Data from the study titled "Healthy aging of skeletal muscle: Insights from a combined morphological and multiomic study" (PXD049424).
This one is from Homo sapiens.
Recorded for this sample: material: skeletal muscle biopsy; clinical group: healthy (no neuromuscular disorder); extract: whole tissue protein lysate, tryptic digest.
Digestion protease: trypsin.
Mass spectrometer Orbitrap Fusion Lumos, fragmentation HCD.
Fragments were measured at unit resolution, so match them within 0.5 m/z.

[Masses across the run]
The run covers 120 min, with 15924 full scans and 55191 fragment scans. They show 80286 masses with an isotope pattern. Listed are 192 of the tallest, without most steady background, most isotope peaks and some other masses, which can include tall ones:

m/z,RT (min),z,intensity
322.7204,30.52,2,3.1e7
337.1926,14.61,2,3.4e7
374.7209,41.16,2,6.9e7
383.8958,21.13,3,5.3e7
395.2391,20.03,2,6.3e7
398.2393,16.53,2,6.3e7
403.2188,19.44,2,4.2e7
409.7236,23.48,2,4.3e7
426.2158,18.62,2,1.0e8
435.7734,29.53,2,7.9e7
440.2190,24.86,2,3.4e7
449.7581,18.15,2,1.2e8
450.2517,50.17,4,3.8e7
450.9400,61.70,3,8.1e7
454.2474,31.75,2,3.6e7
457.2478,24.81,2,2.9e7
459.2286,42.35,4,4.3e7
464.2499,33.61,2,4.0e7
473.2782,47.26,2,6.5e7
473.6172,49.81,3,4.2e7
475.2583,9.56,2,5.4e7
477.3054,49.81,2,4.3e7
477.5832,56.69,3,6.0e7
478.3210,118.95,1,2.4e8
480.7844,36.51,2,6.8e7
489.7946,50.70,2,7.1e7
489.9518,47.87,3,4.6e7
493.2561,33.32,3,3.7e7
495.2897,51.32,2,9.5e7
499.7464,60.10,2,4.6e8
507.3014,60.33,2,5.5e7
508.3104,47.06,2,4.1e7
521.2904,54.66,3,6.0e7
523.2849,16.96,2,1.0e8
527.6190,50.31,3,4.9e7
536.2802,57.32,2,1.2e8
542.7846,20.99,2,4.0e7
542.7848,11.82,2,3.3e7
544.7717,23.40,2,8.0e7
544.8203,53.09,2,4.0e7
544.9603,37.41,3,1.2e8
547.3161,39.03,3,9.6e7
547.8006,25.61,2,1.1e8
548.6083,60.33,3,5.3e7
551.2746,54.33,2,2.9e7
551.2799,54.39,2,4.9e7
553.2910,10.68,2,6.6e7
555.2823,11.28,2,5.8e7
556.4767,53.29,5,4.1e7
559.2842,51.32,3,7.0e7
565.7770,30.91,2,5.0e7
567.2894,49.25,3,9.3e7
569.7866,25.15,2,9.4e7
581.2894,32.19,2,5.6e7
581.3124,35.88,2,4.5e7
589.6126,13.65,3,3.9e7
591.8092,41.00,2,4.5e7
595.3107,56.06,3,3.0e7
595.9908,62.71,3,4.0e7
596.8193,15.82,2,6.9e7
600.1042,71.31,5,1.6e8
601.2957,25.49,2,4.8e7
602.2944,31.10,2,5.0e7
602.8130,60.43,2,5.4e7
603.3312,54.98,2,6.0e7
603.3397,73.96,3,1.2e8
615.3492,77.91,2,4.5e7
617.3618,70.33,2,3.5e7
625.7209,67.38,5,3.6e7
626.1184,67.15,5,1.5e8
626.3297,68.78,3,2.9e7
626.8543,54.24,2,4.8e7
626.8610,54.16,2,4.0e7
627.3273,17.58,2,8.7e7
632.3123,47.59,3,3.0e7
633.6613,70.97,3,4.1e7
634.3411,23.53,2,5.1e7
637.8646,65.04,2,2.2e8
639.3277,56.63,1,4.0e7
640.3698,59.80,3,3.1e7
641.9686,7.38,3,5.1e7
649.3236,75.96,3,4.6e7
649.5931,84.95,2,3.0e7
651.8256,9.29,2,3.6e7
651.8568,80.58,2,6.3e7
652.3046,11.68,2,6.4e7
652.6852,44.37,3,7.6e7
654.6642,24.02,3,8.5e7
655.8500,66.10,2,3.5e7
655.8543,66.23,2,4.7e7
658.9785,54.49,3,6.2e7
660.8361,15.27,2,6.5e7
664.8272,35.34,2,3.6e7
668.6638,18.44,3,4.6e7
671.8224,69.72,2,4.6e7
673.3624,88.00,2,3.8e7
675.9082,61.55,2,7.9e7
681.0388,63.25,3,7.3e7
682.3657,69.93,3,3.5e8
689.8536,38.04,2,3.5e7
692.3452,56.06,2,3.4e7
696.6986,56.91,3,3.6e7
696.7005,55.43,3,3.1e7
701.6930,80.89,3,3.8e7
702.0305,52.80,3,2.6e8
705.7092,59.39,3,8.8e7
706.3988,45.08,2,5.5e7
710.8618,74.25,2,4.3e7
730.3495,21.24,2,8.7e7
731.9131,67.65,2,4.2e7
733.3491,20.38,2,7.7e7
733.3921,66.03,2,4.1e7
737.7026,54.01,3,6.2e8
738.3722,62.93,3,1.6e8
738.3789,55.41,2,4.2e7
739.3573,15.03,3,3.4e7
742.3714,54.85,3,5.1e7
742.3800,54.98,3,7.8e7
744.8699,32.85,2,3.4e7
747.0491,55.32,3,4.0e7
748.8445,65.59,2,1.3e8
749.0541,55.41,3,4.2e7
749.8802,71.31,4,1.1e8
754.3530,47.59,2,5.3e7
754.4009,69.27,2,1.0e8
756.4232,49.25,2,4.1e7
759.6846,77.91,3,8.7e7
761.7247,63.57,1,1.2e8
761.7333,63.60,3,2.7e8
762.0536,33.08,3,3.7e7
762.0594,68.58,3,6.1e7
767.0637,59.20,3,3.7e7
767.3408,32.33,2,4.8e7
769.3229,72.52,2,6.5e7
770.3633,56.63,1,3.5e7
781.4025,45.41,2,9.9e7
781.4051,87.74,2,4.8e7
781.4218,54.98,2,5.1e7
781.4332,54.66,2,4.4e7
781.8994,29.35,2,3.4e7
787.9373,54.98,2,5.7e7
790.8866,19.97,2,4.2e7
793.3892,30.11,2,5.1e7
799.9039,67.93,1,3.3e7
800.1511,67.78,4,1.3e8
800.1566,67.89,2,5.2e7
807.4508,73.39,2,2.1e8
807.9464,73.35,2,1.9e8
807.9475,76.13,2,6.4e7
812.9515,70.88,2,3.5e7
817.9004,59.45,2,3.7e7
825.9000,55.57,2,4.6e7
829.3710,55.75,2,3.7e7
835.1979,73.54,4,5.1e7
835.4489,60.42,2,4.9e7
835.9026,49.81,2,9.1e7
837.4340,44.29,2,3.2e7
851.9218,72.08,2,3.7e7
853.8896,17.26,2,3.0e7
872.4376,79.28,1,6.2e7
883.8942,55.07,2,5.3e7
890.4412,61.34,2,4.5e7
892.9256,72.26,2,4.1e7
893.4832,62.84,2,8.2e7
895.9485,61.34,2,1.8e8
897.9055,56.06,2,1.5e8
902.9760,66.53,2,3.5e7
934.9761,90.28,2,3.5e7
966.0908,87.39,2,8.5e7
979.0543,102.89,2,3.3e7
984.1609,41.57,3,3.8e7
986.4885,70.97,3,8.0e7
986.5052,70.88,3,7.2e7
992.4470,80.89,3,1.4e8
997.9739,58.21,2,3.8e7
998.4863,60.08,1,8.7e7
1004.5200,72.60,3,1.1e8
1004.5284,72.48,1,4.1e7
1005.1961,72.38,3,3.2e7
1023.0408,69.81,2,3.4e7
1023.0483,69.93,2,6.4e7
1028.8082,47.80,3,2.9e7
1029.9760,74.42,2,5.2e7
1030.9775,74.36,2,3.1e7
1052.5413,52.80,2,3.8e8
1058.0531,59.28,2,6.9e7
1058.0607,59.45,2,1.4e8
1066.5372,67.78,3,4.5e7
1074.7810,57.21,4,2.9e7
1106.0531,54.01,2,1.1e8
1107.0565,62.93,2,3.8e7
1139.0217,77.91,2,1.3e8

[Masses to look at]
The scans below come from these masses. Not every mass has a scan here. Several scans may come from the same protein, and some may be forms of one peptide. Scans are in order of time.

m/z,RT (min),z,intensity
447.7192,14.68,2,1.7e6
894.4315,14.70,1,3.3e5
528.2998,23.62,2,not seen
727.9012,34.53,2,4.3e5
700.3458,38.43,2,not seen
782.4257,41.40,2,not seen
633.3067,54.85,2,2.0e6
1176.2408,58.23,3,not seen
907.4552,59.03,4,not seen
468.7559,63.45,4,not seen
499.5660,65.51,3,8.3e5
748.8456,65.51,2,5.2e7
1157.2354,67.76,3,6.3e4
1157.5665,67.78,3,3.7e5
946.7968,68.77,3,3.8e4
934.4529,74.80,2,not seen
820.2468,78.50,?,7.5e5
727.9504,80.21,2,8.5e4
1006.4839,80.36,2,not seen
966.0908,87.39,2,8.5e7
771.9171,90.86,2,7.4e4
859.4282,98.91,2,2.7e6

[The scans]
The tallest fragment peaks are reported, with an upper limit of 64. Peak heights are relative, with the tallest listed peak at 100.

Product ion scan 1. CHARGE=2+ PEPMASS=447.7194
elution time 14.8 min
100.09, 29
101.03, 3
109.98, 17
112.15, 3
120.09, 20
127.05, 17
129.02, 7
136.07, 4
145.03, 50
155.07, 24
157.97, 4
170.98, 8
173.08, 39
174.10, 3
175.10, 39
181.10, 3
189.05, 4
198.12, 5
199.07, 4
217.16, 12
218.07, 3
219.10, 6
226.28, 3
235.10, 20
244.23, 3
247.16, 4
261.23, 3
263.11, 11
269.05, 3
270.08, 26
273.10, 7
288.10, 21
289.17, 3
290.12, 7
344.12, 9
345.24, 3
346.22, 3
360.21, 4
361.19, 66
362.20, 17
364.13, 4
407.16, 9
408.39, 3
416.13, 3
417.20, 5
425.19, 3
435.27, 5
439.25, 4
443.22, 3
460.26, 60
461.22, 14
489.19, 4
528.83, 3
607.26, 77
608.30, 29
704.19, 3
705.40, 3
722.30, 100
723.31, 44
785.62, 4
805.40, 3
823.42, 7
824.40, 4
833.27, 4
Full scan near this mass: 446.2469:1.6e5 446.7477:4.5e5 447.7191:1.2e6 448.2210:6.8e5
Best candidate: ATDFVADR, 99%
Peak annotations:
* 175.10 = y1
* 290.12 = y2
* 361.19 = y3
* 460.26 = y4
* 607.26 = y5
* 722.30 = y6
* 823.42 = y7
* 173.08 = b2
* 288.10 = b3
* 435.27 = b4
* 273.10 = y2-NH3
* 344.12 = y3-NH3
* 443.22 = y4-NH3
* 805.40 = y7-H2O
* 155.07 = b2-H2O
* 270.08 = b3-H2O
* 417.20 = b4-H2O
* 145.03 = a2
* 407.16 = a4
* 120.09 = F immonium
* 362.20 = y3 13C
* 461.22 = y4 13C
* 608.30 = y5 13C
* 723.31 = y6 13C
* 824.40 = y7 13C

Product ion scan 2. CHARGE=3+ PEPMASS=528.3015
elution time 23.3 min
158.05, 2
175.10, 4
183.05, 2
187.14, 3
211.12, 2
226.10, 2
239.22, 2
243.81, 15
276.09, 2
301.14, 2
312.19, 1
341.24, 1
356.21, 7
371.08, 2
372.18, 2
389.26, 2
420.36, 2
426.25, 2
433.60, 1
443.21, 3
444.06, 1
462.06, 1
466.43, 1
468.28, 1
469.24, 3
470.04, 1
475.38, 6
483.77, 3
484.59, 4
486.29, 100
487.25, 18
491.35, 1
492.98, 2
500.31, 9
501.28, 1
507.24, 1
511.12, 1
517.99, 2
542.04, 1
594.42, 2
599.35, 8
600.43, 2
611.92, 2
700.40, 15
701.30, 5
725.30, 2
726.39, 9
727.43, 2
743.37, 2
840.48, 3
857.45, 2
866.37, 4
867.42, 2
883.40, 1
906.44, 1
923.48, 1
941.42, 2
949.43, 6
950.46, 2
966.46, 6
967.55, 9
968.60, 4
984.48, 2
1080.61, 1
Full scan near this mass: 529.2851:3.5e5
Best candidate: KQVSGPER(cit)TIPITR, 90%
Peak annotations:
* 175.10 = y1
* 389.26 = y3
* 486.29 = y4
* 243.81 = y4++
* 599.35 = y5
* 700.40 = y6
* 857.45 = y7
* 356.21 = b3
* 443.21 = b4
* 500.31 = b5
* 726.39 = b7
* 883.40 = b8
* 984.48 = b9
* 492.98 = b9++
* 372.18 = y3-NH3
* 469.24 = y4-NH3
* 840.48 = y7-NH3
* 426.25 = b4-NH3
* 966.46 = b9-H2O
* 967.55 = b9-NH3
* 483.77 = b9-H2O++
* 487.25 = y4 13C
* 501.28 = b5 13C
* 600.43 = y5 13C
* 701.30 = y6 13C
* 727.43 = b7 13C
* 968.60 = b9-NH3 13C

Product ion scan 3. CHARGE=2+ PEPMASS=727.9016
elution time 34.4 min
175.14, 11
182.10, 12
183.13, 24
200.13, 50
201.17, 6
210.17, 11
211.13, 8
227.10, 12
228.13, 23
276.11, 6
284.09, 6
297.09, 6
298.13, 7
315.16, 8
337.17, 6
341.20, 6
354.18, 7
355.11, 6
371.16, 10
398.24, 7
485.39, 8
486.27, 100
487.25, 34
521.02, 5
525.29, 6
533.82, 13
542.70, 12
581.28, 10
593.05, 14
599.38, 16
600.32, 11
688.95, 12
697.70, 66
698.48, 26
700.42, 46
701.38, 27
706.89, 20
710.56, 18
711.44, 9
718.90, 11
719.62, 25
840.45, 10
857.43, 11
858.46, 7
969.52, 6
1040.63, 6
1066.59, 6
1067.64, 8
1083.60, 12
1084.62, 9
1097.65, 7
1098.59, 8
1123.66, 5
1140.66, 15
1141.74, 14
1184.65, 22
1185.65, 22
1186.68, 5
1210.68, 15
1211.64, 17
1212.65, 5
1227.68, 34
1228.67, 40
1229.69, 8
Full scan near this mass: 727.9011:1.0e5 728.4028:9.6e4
Relative to scan 2, the neutral mass is about 128.09 Da lighter. Shared peaks include scan 2's y1, y4, y5, y6 and y7. Shifted by that mass: scan 2's b3 to 228.13 (b2 here), b4 to 315.16 (b3 here).
Best candidate: QVSGPER(cit)TIPITR, 90%
Peak annotations:
* 175.14 = y1
* 276.11 = y2
* 486.27 = y4
* 599.38 = y5
* 700.42 = y6
* 857.43 = y7
* 1083.60 = y9
* 1140.66 = y10
* 1227.68 = y11
* 228.13 = b2
* 315.16 = b3
* 371.16 = y3-H2O
* 840.45 = y7-NH3
* 1123.66 = y10-NH3
* 1210.68 = y11-NH3
* 210.17 = b2-H2O
* 297.09 = b3-H2O
* 298.13 = b3-NH3
* 354.18 = b4-H2O
* 200.13 = a2
* 718.90 = parent-H2O++
* 487.25 = y4 13C
* 701.38 = y6 13C
* 858.46 = y7 13C
* 1084.62 = y9 13C

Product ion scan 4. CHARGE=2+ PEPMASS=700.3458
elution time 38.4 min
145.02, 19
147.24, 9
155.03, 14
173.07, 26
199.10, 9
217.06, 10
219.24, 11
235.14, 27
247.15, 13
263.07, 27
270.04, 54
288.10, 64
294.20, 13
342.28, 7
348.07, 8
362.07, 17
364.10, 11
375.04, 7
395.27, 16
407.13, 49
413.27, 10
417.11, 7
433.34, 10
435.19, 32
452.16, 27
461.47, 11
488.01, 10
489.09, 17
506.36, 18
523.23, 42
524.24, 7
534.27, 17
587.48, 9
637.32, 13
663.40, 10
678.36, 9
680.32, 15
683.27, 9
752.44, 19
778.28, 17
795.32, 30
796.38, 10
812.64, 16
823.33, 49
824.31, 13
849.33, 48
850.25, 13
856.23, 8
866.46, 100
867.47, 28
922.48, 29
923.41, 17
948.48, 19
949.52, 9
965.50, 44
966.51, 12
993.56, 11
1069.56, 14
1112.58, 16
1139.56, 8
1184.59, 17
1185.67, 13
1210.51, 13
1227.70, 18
Against scan 1, this peptide measures about 505.25 Da heavier. Shared peaks include scan 1's b2, b3 and b4. Moved by the same mass: that scan's y1 to 680.32 (y6 here), y2 to 795.32 (y7 here), y3 to 866.46 (y8 here), y4 to 965.50 (y9 here), y5 to 1112.58 (y10 here).
Best candidate: ATDFVADR(cit)AGTFK, 90%
Peak annotations:
* 147.24 = y1
* 294.20 = y2
* 395.27 = y3
* 452.16 = y4
* 523.23 = y5
* 680.32 = y6
* 795.32 = y7
* 866.46 = y8
* 965.50 = y9
* 1112.58 = y10
* 1227.70 = y11
* 173.07 = b2
* 288.10 = b3
* 435.19 = b4
* 534.27 = b5
* 1210.51 = y11-NH3
* 155.03 = b2-H2O
* 270.04 = b3-H2O
* 417.11 = b4-H2O
* 145.02 = a2
* 407.13 = a4
* 948.48 = b9 or y9-NH3
* 524.24 = y5 13C
* 796.38 = y7 13C
* 867.47 = y8 13C
* 966.51 = y9 13C

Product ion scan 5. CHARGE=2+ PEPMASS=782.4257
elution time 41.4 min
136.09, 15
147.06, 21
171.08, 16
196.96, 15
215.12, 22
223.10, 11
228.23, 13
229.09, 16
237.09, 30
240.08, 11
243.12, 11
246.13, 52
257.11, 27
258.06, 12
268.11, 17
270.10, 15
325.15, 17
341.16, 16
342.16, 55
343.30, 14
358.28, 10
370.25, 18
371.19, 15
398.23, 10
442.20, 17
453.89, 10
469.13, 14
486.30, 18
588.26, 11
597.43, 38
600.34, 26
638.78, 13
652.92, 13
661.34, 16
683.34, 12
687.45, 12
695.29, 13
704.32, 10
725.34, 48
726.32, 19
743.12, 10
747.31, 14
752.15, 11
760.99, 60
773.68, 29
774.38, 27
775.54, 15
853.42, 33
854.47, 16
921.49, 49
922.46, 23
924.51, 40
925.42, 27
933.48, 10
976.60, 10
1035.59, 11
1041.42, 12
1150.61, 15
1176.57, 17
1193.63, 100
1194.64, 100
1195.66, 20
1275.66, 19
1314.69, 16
Best candidate: LEKDR(cit)FSVNLDVK, 90%
Peak annotations:
* 147.06 = y1
* 246.13 = y2
* 588.26 = y5
* 687.45 = y6
* 774.38 = y7
* 921.49 = y8
* 1193.63 = y10
* 597.43 = y10++
* 661.34 = y11++
* 243.12 = b2
* 371.19 = b3
* 486.30 = b4
* 976.60 = b8
* 228.23 = y2-H2O
* 229.09 = y2-NH3
* 1176.57 = y10-NH3
* 469.13 = b4-NH3
* 215.12 = a2
* 773.68 = parent-H2O++
* 775.54 = y7 13C
* 922.46 = y8 13C

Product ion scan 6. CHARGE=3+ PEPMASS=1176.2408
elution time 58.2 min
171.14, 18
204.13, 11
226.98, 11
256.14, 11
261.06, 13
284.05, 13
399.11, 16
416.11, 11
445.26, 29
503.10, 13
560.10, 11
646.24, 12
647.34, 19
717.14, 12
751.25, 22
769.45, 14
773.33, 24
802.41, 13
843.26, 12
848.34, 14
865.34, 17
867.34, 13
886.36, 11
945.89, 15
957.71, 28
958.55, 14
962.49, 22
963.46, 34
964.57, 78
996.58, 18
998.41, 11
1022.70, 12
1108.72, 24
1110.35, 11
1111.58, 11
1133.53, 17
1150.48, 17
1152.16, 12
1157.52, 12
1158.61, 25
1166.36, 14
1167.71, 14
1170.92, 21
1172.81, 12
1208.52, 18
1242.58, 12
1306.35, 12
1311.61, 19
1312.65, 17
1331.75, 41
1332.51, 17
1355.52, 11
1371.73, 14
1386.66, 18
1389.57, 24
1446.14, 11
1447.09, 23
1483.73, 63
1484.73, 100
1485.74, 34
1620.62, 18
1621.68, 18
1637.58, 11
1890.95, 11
Best candidate: no confident match

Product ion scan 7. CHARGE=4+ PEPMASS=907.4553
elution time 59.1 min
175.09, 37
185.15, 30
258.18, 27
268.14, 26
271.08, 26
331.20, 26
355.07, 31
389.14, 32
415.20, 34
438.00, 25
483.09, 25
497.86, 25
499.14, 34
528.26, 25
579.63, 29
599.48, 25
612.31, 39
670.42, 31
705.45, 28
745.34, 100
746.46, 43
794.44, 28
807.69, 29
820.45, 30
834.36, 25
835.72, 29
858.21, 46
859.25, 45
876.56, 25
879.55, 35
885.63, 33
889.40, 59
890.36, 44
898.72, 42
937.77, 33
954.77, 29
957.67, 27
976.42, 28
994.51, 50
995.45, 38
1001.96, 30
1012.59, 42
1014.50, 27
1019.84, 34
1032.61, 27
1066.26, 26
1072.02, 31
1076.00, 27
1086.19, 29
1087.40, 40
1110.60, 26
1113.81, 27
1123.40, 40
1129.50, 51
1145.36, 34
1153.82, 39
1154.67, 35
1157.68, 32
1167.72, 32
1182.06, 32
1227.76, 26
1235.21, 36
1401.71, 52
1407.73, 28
Best candidate: RGWVLGPNNYYSFASQQQKPEDTTIPSTELAK picked at isotope +1, 85%
Peak annotations:
* 331.20 = y3
* 745.34 = y7
* 1401.71 = y13
* 957.67 = y17++
* 1153.82 = y21++
* 1235.21 = y22++
* 499.14 = b4
* 612.31 = b5
* 994.51 = b9
* 497.86 = b9++
* 1407.73 = b12
* 746.46 = y7 13C
* 995.45 = b9 13C

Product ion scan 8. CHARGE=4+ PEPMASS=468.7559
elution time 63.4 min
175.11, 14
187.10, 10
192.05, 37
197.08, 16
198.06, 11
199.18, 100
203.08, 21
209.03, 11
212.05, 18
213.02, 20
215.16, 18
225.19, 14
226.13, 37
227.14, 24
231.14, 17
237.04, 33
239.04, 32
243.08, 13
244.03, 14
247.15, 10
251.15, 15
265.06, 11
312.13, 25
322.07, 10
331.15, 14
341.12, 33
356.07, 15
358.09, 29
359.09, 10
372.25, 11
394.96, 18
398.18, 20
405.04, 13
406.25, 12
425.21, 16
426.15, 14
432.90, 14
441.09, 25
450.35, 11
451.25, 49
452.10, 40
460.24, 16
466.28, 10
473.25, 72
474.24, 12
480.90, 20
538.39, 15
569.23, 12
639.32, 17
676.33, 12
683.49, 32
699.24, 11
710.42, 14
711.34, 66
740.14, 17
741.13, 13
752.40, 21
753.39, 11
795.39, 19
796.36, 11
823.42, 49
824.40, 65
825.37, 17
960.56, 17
Best candidate: YTELEYIHALTLLHR, 99%
Peak annotations:
* 175.11 = y1
* 312.13 = y2
* 425.21 = y3
* 538.39 = y4
* 639.32 = y5
* 752.40 = y6
* 823.42 = y7
* 960.56 = y8
* 480.90 = y8++
* 683.49 = y11++
* 740.14 = y12++
* 265.06 = b2
* 237.04 = a2
* 753.39 = y6 13C

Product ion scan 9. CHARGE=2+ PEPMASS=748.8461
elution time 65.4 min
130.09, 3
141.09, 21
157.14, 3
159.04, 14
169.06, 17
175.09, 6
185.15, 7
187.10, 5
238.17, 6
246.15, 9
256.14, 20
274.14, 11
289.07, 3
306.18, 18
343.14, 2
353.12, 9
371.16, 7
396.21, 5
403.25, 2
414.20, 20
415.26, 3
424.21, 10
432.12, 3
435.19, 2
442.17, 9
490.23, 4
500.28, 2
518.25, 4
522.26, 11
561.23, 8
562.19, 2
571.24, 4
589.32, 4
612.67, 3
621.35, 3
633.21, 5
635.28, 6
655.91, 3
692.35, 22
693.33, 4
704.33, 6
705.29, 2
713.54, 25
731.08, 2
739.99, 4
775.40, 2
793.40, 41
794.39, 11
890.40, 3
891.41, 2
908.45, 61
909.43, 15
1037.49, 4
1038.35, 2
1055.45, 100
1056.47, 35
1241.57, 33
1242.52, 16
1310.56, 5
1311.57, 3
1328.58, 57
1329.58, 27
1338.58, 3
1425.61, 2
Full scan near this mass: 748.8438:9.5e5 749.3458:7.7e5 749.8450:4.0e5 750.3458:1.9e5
Best candidate: APSWFDTGLSEMR, 99%
Peak annotations:
* 175.09 = y1
* 306.18 = y2
* 435.19 = y3
* 522.26 = y4
* 635.28 = y5
* 692.35 = y6
* 793.40 = y7
* 908.45 = y8
* 1055.45 = y9
* 1241.57 = y10
* 621.35 = y10++
* 1328.58 = y11
* 1425.61 = y12
* 713.54 = y12++
* 169.06 = b2
* 256.14 = b3
* 442.17 = b4
* 589.32 = b5
* 704.33 = b6
* 157.14 = y1-H2O
* 289.07 = y2-NH3
* 775.40 = y7-H2O
* 890.40 = y8-H2O
* 1037.49 = y9-H2O
* 1310.56 = y11-H2O
* 655.91 = y11-H2O++
* 238.17 = b3-H2O
* 424.21 = b4-H2O
* 571.24 = b5-H2O
* 141.09 = a2
* 414.20 = a4
* 561.23 = a5
* 739.99 = parent-H2O++
* 159.04 = W immonium
* 693.33 = y6 13C
* 705.29 = b6 13C
* 794.39 = y7 13C
* 909.43 = y8 13C
* 1038.35 = y9-H2O 13C
* 1056.47 = y9 13C
* 1242.52 = y10 13C
* 1329.58 = y11 13C

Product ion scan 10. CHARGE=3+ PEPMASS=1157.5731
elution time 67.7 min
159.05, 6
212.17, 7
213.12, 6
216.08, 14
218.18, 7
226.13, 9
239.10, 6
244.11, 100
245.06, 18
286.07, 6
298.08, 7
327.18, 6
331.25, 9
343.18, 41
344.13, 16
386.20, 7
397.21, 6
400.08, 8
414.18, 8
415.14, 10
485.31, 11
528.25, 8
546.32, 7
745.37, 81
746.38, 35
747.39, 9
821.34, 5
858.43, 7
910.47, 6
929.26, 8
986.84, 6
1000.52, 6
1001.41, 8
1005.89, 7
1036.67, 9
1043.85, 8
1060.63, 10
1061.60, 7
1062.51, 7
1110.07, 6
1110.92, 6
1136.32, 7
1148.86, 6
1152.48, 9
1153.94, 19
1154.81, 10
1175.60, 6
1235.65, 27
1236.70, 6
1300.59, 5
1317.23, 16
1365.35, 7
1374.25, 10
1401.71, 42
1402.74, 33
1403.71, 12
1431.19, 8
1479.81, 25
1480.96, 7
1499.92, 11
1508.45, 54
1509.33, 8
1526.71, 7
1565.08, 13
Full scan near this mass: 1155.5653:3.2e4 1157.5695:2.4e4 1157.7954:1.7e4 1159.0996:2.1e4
Best candidate: GWVLGPNNYYSFASQQ(deam)QKPEDTTIPSTELAK, 30% or GWVLGPNNYYSFASQ(deam)QQKPEDTTIPSTELAK, 25% or GWVLGPNNYYSFASQQQ(deam)KPEDTTIPSTELAK, 25%
Peak annotations (best match):
* 218.18 = y2
* 331.25 = y3
* 745.37 = y7
* 858.43 = y8
* 1060.63 = y10
* 1175.60 = y11
* 1401.71 = y13
* 1153.94 = y21++
* 1235.65 = y22++
* 1317.23 = y23++
* 1374.25 = y24++
* 1431.19 = y25++
* 1479.81 = y26++
* 986.84 = y26+++
* 1508.45 = y27++
* 1005.89 = y27+++
* 1565.08 = y28++
* 1043.85 = y28+++
* 244.11 = b2
* 343.18 = b3
* 1365.35 = y24-H2O++
* 226.13 = b2-H2O
* 216.08 = a2
* 485.31 = a5
* 1001.41 = b9 or y18++
* 159.05 = W immonium
* 746.38 = y7 13C
* 1061.60 = y10 13C
* 1402.74 = y13 13C

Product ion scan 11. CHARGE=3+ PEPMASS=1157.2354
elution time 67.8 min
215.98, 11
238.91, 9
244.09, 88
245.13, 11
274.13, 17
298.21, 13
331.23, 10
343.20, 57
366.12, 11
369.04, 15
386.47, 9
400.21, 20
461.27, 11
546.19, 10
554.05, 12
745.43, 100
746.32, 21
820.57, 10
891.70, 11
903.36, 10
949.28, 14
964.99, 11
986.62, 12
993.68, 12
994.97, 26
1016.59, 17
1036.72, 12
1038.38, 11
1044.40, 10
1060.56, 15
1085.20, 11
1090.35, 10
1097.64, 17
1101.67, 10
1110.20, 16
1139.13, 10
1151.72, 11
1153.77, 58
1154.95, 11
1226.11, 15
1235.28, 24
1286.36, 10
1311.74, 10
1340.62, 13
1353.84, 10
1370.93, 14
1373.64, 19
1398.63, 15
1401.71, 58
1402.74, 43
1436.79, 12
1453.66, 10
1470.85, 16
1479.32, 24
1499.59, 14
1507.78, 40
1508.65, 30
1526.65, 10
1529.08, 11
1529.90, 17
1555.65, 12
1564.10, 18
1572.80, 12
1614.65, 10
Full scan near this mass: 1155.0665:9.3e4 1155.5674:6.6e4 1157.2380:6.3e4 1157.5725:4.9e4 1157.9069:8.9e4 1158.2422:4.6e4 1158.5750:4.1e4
Best candidate: GWVLGPNNYYSFASQQQKPEDTTIPSTELAK, 90%
Peak annotations:
* 331.23 = y3
* 745.43 = y7
* 1060.56 = y10
* 1401.71 = y13
* 1529.90 = y14
* 1036.72 = y19++
* 1110.20 = y20++
* 1153.77 = y21++
* 1235.28 = y22++
* 1373.64 = y24++
* 1479.32 = y26++
* 986.62 = y26+++
* 1507.78 = y27++
* 244.09 = b2
* 343.20 = b3
* 1398.63 = b12
* 1226.11 = y22-H2O++
* 1139.13 = b20-H2O++
* 746.32 = y7 13C
* 1402.74 = y13 13C

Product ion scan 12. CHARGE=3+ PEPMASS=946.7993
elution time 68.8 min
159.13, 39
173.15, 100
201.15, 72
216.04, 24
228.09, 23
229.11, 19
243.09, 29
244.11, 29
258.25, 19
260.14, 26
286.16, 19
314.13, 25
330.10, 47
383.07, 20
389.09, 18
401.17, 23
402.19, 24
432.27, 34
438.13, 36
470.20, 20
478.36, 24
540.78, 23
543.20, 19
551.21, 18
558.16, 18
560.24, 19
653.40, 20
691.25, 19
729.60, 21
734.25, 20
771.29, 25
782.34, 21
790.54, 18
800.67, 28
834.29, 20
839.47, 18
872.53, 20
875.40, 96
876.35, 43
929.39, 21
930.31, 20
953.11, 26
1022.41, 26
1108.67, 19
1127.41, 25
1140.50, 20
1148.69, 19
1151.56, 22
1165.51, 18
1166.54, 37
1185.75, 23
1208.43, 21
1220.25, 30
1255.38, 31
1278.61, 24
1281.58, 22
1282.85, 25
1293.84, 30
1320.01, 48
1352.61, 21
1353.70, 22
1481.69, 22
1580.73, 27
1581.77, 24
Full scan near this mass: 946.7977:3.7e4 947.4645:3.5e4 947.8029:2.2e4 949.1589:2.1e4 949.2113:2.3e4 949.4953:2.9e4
Best candidate: SIEASVDVSELKVEADGSFPSMQGDLK, 99%
Peak annotations:
* 260.14 = y2
* 432.27 = y4
* 560.24 = y5
* 691.25 = y6
* 875.40 = y8
* 438.13 = y8++
* 1022.41 = y9
* 1166.54 = y11
* 1281.58 = y12
* 1352.61 = y13
* 1481.69 = y14
* 1580.73 = y15
* 1255.38 = y24++
* 1320.01 = y25++
* 201.15 = b2
* 330.10 = b3
* 401.17 = b4
* 1140.50 = b22++
* 243.09 = y2-NH3
* 543.20 = y5-NH3
* 470.20 = b5-H2O
* 173.15 = a2
* 876.35 = y8 13C
* 1353.70 = y13 13C
* 1581.77 = y15 13C

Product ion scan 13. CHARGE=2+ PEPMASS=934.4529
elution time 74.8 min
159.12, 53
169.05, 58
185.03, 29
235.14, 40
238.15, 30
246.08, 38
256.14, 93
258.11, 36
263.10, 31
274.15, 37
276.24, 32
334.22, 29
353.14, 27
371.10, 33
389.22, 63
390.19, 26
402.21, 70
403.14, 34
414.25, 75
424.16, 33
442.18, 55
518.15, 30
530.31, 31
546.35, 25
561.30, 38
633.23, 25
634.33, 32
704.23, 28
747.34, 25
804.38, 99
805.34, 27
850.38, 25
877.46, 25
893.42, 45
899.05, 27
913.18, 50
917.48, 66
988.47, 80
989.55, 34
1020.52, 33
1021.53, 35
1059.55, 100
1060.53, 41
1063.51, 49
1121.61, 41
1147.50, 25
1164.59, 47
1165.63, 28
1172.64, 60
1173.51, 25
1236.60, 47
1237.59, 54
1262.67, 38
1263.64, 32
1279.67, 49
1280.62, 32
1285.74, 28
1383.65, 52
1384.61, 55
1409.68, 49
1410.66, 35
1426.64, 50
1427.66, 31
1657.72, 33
Compared with scan 9, this peptide measures about 371.21 Da heavier. Shared peaks include scan 9's b2, b3, b4 and b6. Moved by the same mass: that scan's y1 to 546.35 (y4 here), y4 to 893.42 (y7 here), y6 to 1063.51 (y9 here), y7 to 1164.59 (y10 here), y8 to 1279.67 (y11 here).
Best candidate: APSWFDTGLSEMR(cit)LEK, 90%
Peak annotations:
* 276.24 = y2
* 389.22 = y3
* 546.35 = y4
* 893.42 = y7
* 1063.51 = y9
* 1164.59 = y10
* 1279.67 = y11
* 1426.64 = y12
* 850.38 = y14++
* 899.05 = y15++
* 169.05 = b2
* 256.14 = b3
* 442.18 = b4
* 704.23 = b6
* 805.34 = b7
* 1147.50 = y10-NH3
* 238.15 = b3-H2O
* 424.16 = b4-H2O
* 414.25 = a4
* 561.30 = a5
* 159.12 = W immonium
* 1165.63 = y10 13C
* 1280.62 = y11 13C
* 1427.66 = y12 13C

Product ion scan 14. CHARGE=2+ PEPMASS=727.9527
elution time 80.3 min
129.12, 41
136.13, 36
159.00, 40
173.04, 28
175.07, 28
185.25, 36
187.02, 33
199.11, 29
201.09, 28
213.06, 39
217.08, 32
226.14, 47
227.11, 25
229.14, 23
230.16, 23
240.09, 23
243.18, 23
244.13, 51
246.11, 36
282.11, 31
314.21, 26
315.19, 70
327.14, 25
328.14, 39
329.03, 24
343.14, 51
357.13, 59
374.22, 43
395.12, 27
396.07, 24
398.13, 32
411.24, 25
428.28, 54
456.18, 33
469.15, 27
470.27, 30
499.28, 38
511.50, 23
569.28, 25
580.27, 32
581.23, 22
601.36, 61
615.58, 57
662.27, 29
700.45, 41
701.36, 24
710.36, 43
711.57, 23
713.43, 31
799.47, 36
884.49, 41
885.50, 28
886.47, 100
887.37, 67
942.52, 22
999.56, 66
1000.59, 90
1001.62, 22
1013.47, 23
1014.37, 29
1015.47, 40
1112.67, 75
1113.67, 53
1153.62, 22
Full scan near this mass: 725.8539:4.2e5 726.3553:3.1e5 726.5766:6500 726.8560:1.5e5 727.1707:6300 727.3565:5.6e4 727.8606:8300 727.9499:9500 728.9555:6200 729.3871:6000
Best candidate: VSGVILSVVGGLAVGK, 99%
Peak annotations:
* 374.22 = y4
* 601.36 = y7
* 700.45 = y8
* 799.47 = y9
* 886.47 = y10
* 999.56 = y11
* 1112.67 = y12
* 187.02 = b2
* 244.13 = b3
* 343.14 = b4
* 456.18 = b5
* 569.28 = b6
* 129.12 = y1-H2O
* 470.27 = y5-NH3
* 226.14 = b3-H2O
* 159.00 = a2
* 315.19 = a4
* 428.28 = a5
* 701.36 = y8 13C
* 887.37 = y10 13C
* 1113.67 = y12 13C

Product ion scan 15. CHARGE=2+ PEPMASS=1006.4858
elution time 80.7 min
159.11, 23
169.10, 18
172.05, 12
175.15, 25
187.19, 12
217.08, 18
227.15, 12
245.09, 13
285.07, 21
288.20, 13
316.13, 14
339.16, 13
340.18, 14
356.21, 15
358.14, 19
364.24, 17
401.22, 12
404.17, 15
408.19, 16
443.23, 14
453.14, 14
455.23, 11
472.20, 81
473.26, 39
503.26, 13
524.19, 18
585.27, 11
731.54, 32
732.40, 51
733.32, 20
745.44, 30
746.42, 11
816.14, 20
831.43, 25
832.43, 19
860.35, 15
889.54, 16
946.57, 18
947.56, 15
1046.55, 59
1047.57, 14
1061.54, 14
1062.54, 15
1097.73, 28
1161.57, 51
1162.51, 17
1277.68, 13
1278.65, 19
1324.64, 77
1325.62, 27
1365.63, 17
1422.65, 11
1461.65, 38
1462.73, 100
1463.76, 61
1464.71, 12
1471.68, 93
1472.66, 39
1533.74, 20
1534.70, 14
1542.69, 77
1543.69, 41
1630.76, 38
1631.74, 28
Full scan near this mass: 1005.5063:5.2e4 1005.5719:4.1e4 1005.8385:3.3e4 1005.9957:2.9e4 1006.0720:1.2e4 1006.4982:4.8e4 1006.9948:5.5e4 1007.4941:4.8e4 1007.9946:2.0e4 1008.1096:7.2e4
Best candidate: no reliable match

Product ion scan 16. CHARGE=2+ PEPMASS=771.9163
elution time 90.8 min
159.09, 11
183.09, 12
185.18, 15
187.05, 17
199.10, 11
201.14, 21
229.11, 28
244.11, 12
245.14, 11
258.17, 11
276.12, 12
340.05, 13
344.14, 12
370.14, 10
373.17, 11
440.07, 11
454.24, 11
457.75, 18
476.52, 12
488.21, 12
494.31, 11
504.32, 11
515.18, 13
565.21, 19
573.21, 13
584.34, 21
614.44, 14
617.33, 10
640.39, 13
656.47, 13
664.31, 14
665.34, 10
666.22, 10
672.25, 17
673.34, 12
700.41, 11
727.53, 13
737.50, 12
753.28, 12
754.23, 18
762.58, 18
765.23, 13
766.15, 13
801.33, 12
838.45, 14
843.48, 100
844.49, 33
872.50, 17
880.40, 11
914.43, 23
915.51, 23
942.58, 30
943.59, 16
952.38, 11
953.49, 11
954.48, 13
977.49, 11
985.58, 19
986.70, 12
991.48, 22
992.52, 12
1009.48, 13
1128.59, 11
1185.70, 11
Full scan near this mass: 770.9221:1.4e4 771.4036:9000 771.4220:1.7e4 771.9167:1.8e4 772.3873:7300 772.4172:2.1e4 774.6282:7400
Best candidate: not identified

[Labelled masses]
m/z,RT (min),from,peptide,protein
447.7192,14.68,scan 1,ATDFVADR,IDH2
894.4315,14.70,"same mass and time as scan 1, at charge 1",ATDFVADR,IDH2
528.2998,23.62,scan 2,KQVSGPER(cit)TIPITR,CRYAB
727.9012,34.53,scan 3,QVSGPER(cit)TIPITR,CRYAB
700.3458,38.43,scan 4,ATDFVADR(cit)AGTFK,IDH2
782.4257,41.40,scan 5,LEKDR(cit)FSVNLDVK,CRYAB
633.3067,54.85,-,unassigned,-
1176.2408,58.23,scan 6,unassigned,-
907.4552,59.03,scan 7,RGWVLGPNNYYSFASQQQKPEDTTIPSTELAK picked at isotope +1,PSMD8
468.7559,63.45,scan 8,YTELEYIHALTLLHR,EXOC4
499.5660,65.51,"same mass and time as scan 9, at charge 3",APSWFDTGLSEMR,CRYAB
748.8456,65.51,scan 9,APSWFDTGLSEMR,CRYAB
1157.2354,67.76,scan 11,GWVLGPNNYYSFASQQQKPEDTTIPSTELAK,PSMD8
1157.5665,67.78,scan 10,GWVLGPNNYYSFASQQ(deam)QKPEDTTIPSTELAK (only a guess),"PSMD8, if the peptide is right"
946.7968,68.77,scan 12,SIEASVDVSELKVEADGSFPSMQGDLK,AHNAK2
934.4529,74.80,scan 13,APSWFDTGLSEMR(cit)LEK,CRYAB
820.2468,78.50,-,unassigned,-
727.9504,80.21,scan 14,VSGVILSVVGGLAVGK,CLCN7
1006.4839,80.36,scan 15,unassigned,-
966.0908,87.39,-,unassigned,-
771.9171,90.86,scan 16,unassigned,-
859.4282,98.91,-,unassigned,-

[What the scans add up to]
- Scans 1 and 4: 2 peptides of Isocitrate dehydrogenase [NADP], mitochondrial (IDH2, P48735). These scans cover residues 181-193 of its 452 residues.
- Scans 2, 3, 5, 9 and 13: 5 peptides of Alpha-crystallin B chain (CRYAB, P02511). These scans cover residues 57-82 and 150-163 of its 175 residues.
- Scans 7 and 11: 2 peptides of 26S proteasome non-ATPase regulatory subunit 8 (PSMD8, P48556). These scans cover residues 306-337 of its 350 residues. Scan 10 may belong here too.